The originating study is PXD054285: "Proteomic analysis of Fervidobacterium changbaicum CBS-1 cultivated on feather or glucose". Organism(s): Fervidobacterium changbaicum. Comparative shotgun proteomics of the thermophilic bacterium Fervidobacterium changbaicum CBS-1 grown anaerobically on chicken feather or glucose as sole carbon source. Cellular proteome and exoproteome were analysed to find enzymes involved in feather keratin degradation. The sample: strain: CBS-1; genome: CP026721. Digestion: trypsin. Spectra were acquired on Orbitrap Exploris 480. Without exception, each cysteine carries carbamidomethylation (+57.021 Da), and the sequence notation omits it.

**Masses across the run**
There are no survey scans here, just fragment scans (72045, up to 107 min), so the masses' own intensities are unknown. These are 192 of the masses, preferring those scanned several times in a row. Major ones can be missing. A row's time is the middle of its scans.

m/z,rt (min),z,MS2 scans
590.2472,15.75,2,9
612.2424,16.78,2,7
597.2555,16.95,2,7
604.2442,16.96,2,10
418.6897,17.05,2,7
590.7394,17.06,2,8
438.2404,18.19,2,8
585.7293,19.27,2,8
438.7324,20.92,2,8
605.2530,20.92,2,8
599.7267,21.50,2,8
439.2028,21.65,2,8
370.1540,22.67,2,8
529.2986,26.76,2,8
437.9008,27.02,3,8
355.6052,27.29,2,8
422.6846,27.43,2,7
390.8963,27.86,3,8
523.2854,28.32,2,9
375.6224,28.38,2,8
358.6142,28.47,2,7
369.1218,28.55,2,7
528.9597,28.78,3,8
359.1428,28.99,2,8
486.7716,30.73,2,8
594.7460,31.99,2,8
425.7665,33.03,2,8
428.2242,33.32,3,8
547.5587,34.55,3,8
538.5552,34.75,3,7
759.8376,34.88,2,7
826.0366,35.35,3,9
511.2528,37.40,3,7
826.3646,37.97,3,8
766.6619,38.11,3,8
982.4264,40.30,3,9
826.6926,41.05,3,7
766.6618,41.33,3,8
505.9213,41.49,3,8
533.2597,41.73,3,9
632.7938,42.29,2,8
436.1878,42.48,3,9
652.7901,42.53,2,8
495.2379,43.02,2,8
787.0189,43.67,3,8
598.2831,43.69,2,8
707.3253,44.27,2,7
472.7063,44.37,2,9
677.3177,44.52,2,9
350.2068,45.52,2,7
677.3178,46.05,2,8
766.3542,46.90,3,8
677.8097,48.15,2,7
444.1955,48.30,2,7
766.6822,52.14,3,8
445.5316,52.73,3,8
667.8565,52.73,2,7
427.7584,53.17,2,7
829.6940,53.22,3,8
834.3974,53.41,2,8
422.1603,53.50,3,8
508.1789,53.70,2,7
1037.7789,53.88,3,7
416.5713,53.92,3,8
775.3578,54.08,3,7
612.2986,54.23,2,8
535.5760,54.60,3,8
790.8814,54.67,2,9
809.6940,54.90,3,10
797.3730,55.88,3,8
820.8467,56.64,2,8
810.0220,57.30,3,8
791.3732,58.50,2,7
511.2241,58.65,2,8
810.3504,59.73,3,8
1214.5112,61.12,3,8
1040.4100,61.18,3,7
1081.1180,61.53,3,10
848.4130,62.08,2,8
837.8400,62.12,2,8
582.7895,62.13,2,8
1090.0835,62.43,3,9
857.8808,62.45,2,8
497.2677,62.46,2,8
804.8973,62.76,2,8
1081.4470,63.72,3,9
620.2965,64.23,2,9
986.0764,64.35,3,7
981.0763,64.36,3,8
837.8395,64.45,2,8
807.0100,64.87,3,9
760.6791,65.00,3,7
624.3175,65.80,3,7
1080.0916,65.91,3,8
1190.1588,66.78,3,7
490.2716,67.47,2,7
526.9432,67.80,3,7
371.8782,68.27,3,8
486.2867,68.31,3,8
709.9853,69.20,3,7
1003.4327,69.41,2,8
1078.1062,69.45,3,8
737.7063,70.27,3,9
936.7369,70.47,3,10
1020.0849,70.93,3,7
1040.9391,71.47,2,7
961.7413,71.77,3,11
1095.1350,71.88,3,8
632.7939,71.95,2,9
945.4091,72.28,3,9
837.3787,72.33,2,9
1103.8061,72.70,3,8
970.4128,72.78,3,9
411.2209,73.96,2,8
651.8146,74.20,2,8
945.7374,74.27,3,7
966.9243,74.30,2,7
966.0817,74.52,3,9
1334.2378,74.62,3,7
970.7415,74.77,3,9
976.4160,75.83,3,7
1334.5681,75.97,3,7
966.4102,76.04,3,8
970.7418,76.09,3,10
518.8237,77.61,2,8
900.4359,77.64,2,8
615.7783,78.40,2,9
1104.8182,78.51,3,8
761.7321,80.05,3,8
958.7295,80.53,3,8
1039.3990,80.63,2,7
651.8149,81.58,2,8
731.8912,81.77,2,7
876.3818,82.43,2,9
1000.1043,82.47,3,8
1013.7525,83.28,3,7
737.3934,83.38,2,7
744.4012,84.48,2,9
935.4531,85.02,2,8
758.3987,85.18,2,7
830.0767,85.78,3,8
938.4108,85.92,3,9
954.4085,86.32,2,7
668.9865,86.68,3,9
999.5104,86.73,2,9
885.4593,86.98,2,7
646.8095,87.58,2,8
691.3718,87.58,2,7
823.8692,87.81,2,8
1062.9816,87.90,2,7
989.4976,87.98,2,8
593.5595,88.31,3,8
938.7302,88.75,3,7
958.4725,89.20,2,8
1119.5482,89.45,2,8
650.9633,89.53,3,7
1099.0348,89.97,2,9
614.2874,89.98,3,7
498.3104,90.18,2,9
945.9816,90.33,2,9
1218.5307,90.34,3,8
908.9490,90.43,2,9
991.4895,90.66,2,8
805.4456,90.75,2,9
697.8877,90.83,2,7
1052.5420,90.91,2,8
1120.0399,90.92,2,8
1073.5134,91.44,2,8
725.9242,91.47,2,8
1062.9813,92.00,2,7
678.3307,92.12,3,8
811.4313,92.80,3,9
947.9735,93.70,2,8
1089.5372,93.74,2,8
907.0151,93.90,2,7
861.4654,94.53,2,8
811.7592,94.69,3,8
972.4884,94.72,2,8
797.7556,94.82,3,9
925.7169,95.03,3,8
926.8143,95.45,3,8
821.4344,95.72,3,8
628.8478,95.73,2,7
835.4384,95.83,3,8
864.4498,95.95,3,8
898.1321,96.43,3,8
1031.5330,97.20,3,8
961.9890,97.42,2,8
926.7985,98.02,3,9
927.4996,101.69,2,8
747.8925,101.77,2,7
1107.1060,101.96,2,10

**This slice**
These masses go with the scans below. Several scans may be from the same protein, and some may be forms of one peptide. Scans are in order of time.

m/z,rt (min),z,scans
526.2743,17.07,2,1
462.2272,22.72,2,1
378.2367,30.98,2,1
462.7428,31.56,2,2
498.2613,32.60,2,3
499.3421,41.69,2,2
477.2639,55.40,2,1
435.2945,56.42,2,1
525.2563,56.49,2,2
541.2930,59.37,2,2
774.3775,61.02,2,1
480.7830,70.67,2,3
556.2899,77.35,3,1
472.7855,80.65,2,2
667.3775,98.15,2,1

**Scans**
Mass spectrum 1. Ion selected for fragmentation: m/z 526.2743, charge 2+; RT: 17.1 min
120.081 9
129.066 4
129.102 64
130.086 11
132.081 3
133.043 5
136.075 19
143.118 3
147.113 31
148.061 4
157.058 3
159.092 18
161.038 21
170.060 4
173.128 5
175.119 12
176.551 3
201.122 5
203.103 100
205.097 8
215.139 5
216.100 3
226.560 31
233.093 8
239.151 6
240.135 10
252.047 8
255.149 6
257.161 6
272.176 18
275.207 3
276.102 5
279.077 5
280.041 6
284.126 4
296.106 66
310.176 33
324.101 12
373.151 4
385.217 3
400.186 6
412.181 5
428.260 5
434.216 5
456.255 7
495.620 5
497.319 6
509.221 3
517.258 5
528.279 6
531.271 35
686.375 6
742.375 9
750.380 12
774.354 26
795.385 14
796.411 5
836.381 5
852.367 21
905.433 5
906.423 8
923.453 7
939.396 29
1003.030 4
Fragment annotation: y1 +K (147.113); y2 +Y (310.176); y7 (795.385); y8 +Q (923.453); b2 +KQ (257.161); b5 +GDV (528.279); b7 +VD (742.375); b8 +Y (905.433); y1-H2O (129.102); y1-NH3 (130.086); y8-NH3 (906.423); b2-H2O (239.151); b2-NH3 (240.135); b4-NH3 (412.181); int(QGDV) (400.186); imm. Y (136.075)
Peptide call: KQGDVVDYK
Estimated confidence: 99%
Next best: none in contention
From: Ribonuclease R (rnr, A0AAE5XC99)

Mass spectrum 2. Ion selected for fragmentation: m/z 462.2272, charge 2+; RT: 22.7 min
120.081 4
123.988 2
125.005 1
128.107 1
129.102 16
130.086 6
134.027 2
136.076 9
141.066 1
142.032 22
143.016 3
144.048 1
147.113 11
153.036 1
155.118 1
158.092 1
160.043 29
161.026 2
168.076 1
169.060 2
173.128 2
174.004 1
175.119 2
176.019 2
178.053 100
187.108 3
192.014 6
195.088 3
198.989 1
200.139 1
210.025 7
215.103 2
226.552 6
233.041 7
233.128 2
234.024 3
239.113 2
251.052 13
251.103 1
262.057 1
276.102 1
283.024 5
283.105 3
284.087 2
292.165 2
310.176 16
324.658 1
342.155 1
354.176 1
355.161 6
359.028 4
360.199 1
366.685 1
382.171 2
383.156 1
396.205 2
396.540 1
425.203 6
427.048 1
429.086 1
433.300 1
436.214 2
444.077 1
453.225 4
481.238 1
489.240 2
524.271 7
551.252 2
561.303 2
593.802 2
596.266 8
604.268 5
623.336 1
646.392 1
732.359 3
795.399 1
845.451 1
Fragment annotation: y1 +K (147.113); y2 +Y (310.176); y3 +D (425.203); y4 +V (524.271); y5 +V (623.336); y1-H2O (129.102); y1-NH3 (130.086); y2-H2O (292.165); b2-H2O (168.076); b2-NH3 (169.060); b3-H2O (283.105); b3-NH3 (284.087); b4-H2O (382.171); b4-NH3 (383.156); b5-H2O (481.238); b6-H2O (596.266); a2 (158.092); precursor-H2O 2+ (453.225); imm. Y (136.076)
Peptide call: QGDVVDYK
Estimated confidence: 99%
Next best: none in contention
From: Ribonuclease R (rnr, A0AAE5XC99)

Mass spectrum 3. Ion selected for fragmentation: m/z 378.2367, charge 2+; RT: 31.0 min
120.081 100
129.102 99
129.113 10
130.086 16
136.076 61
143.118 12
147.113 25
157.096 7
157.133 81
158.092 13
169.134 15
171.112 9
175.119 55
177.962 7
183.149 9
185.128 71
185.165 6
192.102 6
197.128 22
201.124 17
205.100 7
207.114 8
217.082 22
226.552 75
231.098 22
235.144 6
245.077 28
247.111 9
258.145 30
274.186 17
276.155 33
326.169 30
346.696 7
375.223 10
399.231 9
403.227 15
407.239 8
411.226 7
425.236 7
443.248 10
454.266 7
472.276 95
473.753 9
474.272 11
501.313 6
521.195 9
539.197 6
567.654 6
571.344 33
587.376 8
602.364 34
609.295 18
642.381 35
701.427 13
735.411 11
Fragment annotation: y1 +K (147.113); y2 +E (276.155); y3 +V (375.223); y4 +P (472.276); y5 +V (571.344); y6 +A (642.381); b2 +IA (185.128); y1-H2O (129.102); y1-NH3 (130.086); y2-H2O (258.145); y4-H2O (454.266); a2 (157.133); int(PVE) (326.169); int(VPVE) (425.236)
Peptide call: IAVPVEK
Estimated confidence: 99%
Next best: none in contention
From: Ribonuclease R (rnr, A0AAE5XC99)

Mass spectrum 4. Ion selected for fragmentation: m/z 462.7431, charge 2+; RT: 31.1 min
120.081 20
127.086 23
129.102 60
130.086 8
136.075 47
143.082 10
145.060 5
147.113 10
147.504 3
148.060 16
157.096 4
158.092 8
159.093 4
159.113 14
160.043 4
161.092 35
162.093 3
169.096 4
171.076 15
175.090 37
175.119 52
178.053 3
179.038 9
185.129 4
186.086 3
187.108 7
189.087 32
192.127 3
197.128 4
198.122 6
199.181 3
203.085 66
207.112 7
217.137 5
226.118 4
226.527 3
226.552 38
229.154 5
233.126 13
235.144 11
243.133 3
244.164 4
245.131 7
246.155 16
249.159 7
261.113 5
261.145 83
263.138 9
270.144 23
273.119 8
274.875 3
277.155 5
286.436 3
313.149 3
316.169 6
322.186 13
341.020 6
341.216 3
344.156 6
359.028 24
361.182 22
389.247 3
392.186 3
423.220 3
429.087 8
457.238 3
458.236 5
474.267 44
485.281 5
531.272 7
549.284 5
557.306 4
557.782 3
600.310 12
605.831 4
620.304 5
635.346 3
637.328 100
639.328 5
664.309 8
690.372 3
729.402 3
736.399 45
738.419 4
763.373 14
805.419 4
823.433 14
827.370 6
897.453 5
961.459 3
Fragment annotation: y1 +R (175.119); y3 +AD (361.182); y4 +L (474.267); y5 +Y (637.328); y6 +V (736.399); y7 +S (823.433); b2 +TS (189.087); b6 (635.346); y1-NH3 (158.092); y2-NH3 (273.119); y3-NH3 (344.156); y4-NH3 (457.238); y5-NH3 (620.304); y7-H2O (805.419); b2-H2O (171.076); b3-H2O (270.144); a2 (161.092); imm. Y (136.075)
Peptide call: TSVYLADR
Estimated confidence: 99%
Next best: none in contention
From: Ribonuclease R (rnr, A0AAE5XC99)

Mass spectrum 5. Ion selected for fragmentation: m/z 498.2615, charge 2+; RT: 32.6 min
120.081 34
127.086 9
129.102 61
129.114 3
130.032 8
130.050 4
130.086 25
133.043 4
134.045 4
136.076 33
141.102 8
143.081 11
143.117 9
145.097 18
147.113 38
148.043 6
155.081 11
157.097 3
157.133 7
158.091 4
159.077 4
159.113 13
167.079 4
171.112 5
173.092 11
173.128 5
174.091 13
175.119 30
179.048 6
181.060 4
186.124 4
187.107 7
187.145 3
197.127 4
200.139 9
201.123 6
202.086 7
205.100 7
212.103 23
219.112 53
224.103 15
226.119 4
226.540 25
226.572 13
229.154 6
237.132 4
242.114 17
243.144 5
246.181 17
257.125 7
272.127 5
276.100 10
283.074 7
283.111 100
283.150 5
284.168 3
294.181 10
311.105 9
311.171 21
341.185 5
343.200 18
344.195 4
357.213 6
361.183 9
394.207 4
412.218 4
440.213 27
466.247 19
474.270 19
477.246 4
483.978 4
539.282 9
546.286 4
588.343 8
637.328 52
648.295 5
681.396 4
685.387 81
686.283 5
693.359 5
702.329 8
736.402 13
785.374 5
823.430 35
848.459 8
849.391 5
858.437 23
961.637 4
Relative to scan 4, this peptide measures about 71.04 Da heavier. Shared peaks include scan 4's y1, y3, y4, y5, y6 and y7.
Fragment annotation: y1 +R (175.119); y3 +AD (361.183); y4 +L (474.270); y5 +Y (637.328); y6 +V (736.402); y7 +S (823.430); y7 2+ (412.218); b2 +AT (173.092); y1-NH3 (158.091); b2-H2O (155.081); b3-H2O (242.114); b4-H2O (341.185); a2 (145.097); imm. R (129.114); imm. Y (136.076)
Peptide call: ATSVYLADR
Estimated confidence: 95%
Next best: none in contention
From: Ribonuclease R (rnr, A0AAE5XC99)

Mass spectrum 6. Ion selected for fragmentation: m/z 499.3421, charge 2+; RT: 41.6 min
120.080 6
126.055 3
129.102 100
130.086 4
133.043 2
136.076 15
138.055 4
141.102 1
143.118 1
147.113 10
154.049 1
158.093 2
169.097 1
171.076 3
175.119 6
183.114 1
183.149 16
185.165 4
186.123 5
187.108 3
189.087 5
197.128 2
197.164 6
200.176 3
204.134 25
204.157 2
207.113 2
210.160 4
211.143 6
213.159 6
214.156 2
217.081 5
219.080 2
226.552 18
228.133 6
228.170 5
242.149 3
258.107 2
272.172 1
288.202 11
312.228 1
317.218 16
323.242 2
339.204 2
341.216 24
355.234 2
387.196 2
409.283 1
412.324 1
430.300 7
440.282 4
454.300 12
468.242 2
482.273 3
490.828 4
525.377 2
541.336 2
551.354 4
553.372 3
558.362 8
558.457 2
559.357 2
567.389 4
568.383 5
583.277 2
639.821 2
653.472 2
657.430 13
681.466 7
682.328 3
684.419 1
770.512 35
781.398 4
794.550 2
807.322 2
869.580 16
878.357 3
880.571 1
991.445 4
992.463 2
Fragment annotation: y1 +K (147.113); y2 +G (204.134); y3 +I (317.218); y4 +I (430.300); y5 +Q (558.362); y6 +V (657.430); y7 +L (770.512); y8 +V (869.580); b2 +KV (228.170); b5 +LVQ (568.383); b6 +I (681.466); b7 +I (794.550); y1-H2O (129.102); y1-NH3 (130.086); y2-H2O (186.123); y2-NH3 (187.108); y5-NH3 (541.336); b2-H2O (210.160); b2-NH3 (211.143); b3-H2O (323.242); b5-NH3 (551.354); a2 (200.176); a6 (653.472); precursor-NH3 2+ (490.828); int(VLV) (312.228); int(LVQ) (341.216); int(QII) (355.234); int(LVQI) (454.300)
Peptide call: KVLVQIIGK
Estimated confidence: 99%
Next best: none in contention
From: Ribonuclease R (rnr, A0AAE5XC99)

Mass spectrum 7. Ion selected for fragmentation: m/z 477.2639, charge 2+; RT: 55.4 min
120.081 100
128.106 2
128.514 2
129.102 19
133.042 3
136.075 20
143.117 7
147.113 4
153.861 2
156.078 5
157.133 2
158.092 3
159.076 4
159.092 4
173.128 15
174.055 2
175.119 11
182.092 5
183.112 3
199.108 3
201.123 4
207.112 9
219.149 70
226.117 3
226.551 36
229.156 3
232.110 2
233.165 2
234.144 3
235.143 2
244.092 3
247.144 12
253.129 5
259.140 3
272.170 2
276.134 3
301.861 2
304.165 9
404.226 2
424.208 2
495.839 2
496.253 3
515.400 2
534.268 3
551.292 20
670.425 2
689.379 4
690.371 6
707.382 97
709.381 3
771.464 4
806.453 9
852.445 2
Fragment annotation: y1 +R (175.119); y3 +QT (404.226); y4 +F (551.292); y6 +GV (707.382); y7 +V (806.453); b2 +FV (247.144); b3 +G (304.165); y1-NH3 (158.092); y2-NH3 (259.140); y4-NH3 (534.268); a2 (219.149); int(FQ) (276.134); imm. F (120.081)
Peptide call: FVGVFQTR
Estimated confidence: 99%
Next best: none in contention
From: Ribonuclease R (rnr, A0AAE5XC99)

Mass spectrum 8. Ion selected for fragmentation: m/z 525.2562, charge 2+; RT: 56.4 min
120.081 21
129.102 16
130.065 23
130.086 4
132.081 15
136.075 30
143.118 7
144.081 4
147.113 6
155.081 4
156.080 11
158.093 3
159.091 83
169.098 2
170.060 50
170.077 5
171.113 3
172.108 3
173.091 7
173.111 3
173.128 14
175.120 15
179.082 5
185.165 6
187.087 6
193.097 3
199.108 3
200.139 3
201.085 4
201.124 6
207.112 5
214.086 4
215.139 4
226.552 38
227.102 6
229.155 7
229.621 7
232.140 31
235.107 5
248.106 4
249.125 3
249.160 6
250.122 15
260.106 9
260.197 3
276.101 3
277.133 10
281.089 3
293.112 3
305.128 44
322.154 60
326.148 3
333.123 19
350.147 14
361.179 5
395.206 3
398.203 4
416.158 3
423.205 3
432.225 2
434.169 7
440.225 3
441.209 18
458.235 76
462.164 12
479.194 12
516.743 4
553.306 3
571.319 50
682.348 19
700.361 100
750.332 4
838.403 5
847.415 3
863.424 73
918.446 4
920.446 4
Fragment annotation: y1 +R (175.120); y2 +G (232.140); y3 +E (361.179); y4 +P (458.235); y4 2+ (229.621); y5 +L (571.319); y6 +E (700.361); y7 +Y (863.424); b2 +WY (350.147); b3 +E (479.194); y1-NH3 (158.093); y4-H2O (440.225); y4-NH3 (441.209); y5-H2O (553.306); y6-H2O (682.348); a2 (322.154); precursor-NH3 2+ (516.743); int(PE-CO) (199.108); int(PE) (227.102); int(YE) (293.112); imm. Y (136.075); imm. W (159.091)
Peptide call: WYELPEGR
Estimated confidence: 99%
Next best: none in contention
From: Ribonuclease R (rnr, A0AAE5XC99)

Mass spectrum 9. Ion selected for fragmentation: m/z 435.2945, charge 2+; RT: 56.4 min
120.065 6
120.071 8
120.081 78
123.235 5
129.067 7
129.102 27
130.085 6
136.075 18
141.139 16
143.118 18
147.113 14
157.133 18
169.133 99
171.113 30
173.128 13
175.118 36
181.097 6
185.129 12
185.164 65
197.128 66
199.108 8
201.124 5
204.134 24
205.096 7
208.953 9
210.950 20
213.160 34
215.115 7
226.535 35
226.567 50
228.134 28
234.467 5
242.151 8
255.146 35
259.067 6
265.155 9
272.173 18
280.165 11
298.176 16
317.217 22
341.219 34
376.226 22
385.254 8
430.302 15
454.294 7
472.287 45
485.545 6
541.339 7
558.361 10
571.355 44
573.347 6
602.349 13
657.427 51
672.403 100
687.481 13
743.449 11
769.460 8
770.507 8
Relative to scan 6, this peptide measures about 128.10 Da lighter. The peaks in common include that scan's y1, y2, y3, y4, y5, y6 and y7.
Fragment annotation: y1 +K (147.113); y2 +G (204.134); y3 +I (317.217); y4 +I (430.302); y5 +Q (558.361); y6 +V (657.427); y7 +L (770.507); b2 +VL (213.160); y1-H2O (129.102); y1-NH3 (130.085); y5-NH3 (541.339); a2 (185.164)
Peptide call: VLVQIIGK
Estimated confidence: 99%
Next best: none in contention
From: Ribonuclease R (rnr, A0AAE5XC99)

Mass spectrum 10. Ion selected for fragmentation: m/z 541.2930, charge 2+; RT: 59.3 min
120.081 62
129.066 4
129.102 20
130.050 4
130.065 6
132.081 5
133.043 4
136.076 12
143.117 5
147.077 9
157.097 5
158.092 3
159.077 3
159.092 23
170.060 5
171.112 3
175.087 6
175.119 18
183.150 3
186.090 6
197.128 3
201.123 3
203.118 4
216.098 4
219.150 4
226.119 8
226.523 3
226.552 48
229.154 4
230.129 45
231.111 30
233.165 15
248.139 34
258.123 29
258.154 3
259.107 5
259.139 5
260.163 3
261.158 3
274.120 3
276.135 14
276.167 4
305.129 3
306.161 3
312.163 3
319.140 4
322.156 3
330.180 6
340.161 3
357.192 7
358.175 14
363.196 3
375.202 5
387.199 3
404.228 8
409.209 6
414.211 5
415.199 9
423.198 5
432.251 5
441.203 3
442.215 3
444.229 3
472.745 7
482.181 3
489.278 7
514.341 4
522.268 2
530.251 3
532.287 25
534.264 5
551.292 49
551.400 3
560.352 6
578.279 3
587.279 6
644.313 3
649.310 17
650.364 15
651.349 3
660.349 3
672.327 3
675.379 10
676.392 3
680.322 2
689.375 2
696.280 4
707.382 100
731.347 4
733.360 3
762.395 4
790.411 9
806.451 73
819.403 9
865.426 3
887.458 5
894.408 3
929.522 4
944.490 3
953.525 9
Relative to scan 7, this peptide measures about 128.06 Da heavier. The peaks in common include that scan's y1, y3, y4, y6 and y7. Shifted by that mass: that scan's b2 to 375.202 (b3 here).
Fragment annotation: y1 +R (175.119); y2 +T (276.167); y3 +Q (404.228); y4 +F (551.292); y5 +V (650.364); y6 +G (707.382); y7 +V (806.451); y8 +F (953.525); b2 +QF (276.135); b3 +V (375.202); y1-NH3 (158.092); y2-H2O (258.154); y2-NH3 (259.139); y3-NH3 (387.199); y4-NH3 (534.264); y6-H2O (689.375); b2-H2O (258.123); b2-NH3 (259.107); b3-H2O (357.192); b3-NH3 (358.175); b4-H2O (414.211); b4-NH3 (415.199); b6-H2O (660.349); a2 (248.139); precursor-H2O 2+ (532.287); int(VG-CO) (129.102); int(VG) (157.097); imm. F (120.081)
Peptide call: QFVGVFQTR
Estimated confidence: 99%
Next best: none in contention
From: Ribonuclease R (rnr, A0AAE5XC99)

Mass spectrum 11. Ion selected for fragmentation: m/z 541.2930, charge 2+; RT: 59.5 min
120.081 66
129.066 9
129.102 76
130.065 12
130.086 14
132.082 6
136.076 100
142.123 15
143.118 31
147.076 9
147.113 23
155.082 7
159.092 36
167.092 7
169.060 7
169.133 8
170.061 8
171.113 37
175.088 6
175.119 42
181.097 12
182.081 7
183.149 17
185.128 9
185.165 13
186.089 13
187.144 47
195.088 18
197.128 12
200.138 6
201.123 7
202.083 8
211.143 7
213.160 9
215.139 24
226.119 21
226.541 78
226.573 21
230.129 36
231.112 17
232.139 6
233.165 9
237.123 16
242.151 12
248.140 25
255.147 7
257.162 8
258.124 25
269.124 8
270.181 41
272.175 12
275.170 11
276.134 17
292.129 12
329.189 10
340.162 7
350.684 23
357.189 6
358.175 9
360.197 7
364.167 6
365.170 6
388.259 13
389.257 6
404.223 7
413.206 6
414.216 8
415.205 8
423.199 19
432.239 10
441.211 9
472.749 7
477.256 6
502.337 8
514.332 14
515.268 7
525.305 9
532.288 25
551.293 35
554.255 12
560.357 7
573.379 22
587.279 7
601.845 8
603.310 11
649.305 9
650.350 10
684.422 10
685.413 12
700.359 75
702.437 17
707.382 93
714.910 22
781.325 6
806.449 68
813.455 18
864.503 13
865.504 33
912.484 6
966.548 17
Same precursor as scan 10 and at about the same time. Recurring here: scan 10's b2, y1, y3, y4, y5, y6 and y7.
Fragment annotation: y1 +R (175.119); y3 +QT (404.223); y4 +F (551.293); y5 +V (650.350); y6 +G (707.382); y7 +V (806.449); y8 2+ +F (477.256); b2 +QF (276.134); b2-H2O (258.124); b3-H2O (357.189); b3-NH3 (358.175); b4-H2O (414.216); a2 (248.140); precursor-H2O 2+ (532.288); imm. F (120.081)
Peptide call: QFVGVFQTR
Estimated confidence: 99%
Next best: none in contention
From: Ribonuclease R (rnr, A0AAE5XC99)

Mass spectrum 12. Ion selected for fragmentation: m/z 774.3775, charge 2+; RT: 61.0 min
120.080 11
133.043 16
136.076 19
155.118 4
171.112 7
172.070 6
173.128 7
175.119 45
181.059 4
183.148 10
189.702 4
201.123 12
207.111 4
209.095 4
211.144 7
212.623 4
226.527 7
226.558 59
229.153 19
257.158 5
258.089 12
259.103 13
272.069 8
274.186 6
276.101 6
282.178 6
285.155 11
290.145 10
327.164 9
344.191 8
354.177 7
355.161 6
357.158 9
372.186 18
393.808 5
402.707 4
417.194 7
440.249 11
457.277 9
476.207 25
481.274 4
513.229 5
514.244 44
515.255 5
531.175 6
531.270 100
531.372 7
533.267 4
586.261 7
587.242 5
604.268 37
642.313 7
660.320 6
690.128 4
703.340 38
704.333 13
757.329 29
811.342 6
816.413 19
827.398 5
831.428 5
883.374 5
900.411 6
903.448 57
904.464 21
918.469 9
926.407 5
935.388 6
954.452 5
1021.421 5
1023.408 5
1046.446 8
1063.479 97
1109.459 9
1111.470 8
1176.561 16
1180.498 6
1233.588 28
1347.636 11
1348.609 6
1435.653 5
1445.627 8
Fragment annotation: y1 +R (175.119); y2 +D (290.145); y4 +GE (476.207); y5 +Q (604.268); y6 +V (703.340); y7 +L (816.413); y8 +S (903.448); y9 +C (1063.479); y10 +L (1176.561); y11 +G (1233.588); y12 +N (1347.636); b2 +LS (201.123); b4 +NG (372.186); y5-H2O (586.261); y5-NH3 (587.242); y9-NH3 (1046.446); b4-H2O (354.177); b4-NH3 (355.161); b8-H2O (827.398); a2 (173.128); a4 (344.191); int(GL) (171.112); int(NG) (172.070); int(SNG) (259.103); int(NGL) (285.155); imm. C(cam) (133.043)
Peptide call: LSNGLCSLVQGEDR
Estimated confidence: 99%
Next best: none in contention
From: Ribonuclease R (rnr, A0AAE5XC99)

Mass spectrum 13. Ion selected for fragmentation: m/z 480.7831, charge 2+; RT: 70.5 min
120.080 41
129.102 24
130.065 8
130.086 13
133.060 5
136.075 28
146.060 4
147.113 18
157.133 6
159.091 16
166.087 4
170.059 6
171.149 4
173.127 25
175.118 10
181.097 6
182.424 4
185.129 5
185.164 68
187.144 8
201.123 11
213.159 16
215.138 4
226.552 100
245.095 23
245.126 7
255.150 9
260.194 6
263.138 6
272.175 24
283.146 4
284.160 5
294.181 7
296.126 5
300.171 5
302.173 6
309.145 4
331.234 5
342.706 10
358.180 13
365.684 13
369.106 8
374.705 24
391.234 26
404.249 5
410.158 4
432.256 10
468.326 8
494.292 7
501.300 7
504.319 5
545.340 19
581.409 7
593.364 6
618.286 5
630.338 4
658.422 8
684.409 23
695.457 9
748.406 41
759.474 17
Fragment annotation: y1 +K (147.113); y2 +F (294.181); y3 +P (391.234); y4 +L (504.319); y6 +PM[Oxidation] (748.406); y6 2+ (374.705); b2 +VI (213.159); y1-H2O (129.102); y1-NH3 (130.086); y6-CH4SO (684.409); y6-CH4SO 2+ (342.706); a2 (185.164); int(IPM[Oxidation]) (358.180); imm. F (120.080)
Peptide call: VIPM[Oxidation]LPFK
Estimated confidence: 98%
Next best: none in contention
From: Ribonuclease R (rnr, A0AAE5XC99)

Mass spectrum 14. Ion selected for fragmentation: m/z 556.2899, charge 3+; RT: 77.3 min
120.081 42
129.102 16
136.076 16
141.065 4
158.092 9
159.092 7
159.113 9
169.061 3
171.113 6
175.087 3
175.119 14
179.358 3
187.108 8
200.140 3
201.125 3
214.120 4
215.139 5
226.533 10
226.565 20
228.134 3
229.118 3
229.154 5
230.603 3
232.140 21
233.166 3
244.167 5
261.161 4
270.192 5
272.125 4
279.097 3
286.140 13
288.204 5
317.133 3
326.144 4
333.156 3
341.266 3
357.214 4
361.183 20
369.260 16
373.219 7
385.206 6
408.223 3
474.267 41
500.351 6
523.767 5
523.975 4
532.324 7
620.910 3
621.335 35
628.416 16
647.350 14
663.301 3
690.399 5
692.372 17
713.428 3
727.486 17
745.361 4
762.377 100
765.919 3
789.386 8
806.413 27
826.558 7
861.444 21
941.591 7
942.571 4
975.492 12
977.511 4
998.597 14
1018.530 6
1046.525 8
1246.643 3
Fragment annotation: y1 +R (175.119); y2 +G (232.140); y3 +E (361.183); y4 +L (474.267); y5 +F (621.335); y6 +A (692.372); y7 +N (806.413); b2 +RL (270.192); b3 +V (369.260); b4 +Y (532.324); b5 +D (647.350); b6 +D (762.377); b7 +V (861.444); b8 +N (975.492); b9 +A (1046.525); b9 2+ (523.767); y1-NH3 (158.092); y7-NH3 (789.386); a3 (341.266); a9 (1018.530); int(VN) (214.120); int(FL-CO) (233.166); int(FL) (261.161); int(YD) (279.097); int(NAF) (333.156); imm. F (120.081); imm. Y (136.076)
Peptide call: RLVYDDVNAFLEGR
Estimated confidence: 99%
Next best: none in contention
From: Ribonuclease R (rnr, A0AAE5XC99)
Another precursor seems to contribute: LGDVVQVLIR, charge 2, m/z 556.35; its peaks: b2 (171.113); b3 (286.140); y2 (288.204); b4 (385.206); y5 (628.416); y6 (727.486); y9 (998.597)

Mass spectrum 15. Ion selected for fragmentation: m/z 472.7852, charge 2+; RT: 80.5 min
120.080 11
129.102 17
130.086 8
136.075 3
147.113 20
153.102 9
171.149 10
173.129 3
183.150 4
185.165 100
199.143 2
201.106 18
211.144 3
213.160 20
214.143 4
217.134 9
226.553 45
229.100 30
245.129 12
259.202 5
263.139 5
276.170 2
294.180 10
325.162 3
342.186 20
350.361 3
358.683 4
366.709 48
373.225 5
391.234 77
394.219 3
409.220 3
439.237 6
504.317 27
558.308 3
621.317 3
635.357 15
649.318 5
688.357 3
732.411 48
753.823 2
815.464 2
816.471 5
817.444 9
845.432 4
Compared with scan 13, the neutral mass is about 16.00 Da lighter. The peaks in common include scan 13's b2, y1, y2, y3 and y4. Shifted by that mass, divided by the ion's charge: that scan's y6 to 732.411, y6 2+ to 366.709.
Fragment annotation: y1 +K (147.113); y2 +F (294.180); y3 +P (391.234); y4 +L (504.317); y5 +M (635.357); y6 +P (732.411); y6 2+ (366.709); b2 +VI (213.160); y1-H2O (129.102); y1-NH3 (130.086); y2-H2O (276.170); y3-H2O (373.225); a2 (185.165); int(IP-CO) (183.150); int(PM-CO) (201.106); int(IP) (211.144); int(PM) (229.100); int(ML) (245.129); int(IPM) (342.186); int(PMLP) (439.237); imm. F (120.080)
Peptide call: VIPMLPFK
Estimated confidence: 99%
Next best: none in contention
From: Ribonuclease R (rnr, A0AAE5XC99)

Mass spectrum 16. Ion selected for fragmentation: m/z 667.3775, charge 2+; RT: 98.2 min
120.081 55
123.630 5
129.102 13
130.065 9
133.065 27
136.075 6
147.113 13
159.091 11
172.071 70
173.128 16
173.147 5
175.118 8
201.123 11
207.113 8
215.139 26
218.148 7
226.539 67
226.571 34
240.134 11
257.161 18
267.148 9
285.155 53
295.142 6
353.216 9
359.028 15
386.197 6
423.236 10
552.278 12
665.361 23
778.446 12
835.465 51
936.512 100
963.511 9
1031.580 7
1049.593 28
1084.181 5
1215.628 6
Fragment annotation: y1 +R (175.118); y3 +FT (423.236); y4 +E (552.278); y5 +I (665.361); y6 +I (778.446); y7 +G (835.465); y8 +T (936.512); y9 +L (1049.593); b2 +GN (172.071); b3 +L (285.155); y9-H2O (1031.580); b3-H2O (267.148); a3 (257.161); int(LT) (215.139); imm. F (120.081)
Peptide call: GNLLTGIIEFTR
Estimated confidence: 99%
Next best: none in contention
From: Ribonuclease R (rnr, A0AAE5XC99)

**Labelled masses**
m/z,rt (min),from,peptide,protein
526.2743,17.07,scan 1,KQGDVVDYK,rnr
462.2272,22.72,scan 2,QGDVVDYK,rnr
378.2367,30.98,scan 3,IAVPVEK,rnr
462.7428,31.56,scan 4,TSVYLADR,rnr
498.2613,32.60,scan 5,ATSVYLADR,rnr
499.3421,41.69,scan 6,KVLVQIIGK,rnr
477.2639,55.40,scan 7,FVGVFQTR,rnr
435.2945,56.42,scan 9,VLVQIIGK,rnr
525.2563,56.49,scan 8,WYELPEGR,rnr
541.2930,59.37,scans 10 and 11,QFVGVFQTR,rnr
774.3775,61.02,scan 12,LSNGLCSLVQGEDR,rnr
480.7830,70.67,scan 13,VIPM[Oxidation]LPFK,rnr
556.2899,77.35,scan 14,RLVYDDVNAFLEGR,rnr
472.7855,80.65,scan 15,VIPMLPFK,rnr
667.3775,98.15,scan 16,GNLLTGIIEFTR,rnr

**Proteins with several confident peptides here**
- Scans 1, 2, 3, 4, 5, 6, 7, 8, 9, 10, 11, 12, 13, 14, 15 and 16: 14 peptides of Ribonuclease R (rnr, A0AAE5XC99). These scans cover residues 65-76, 91-97, 106-122, 133-141, 302-332, 343-351 and 362-375 of its 769 residues.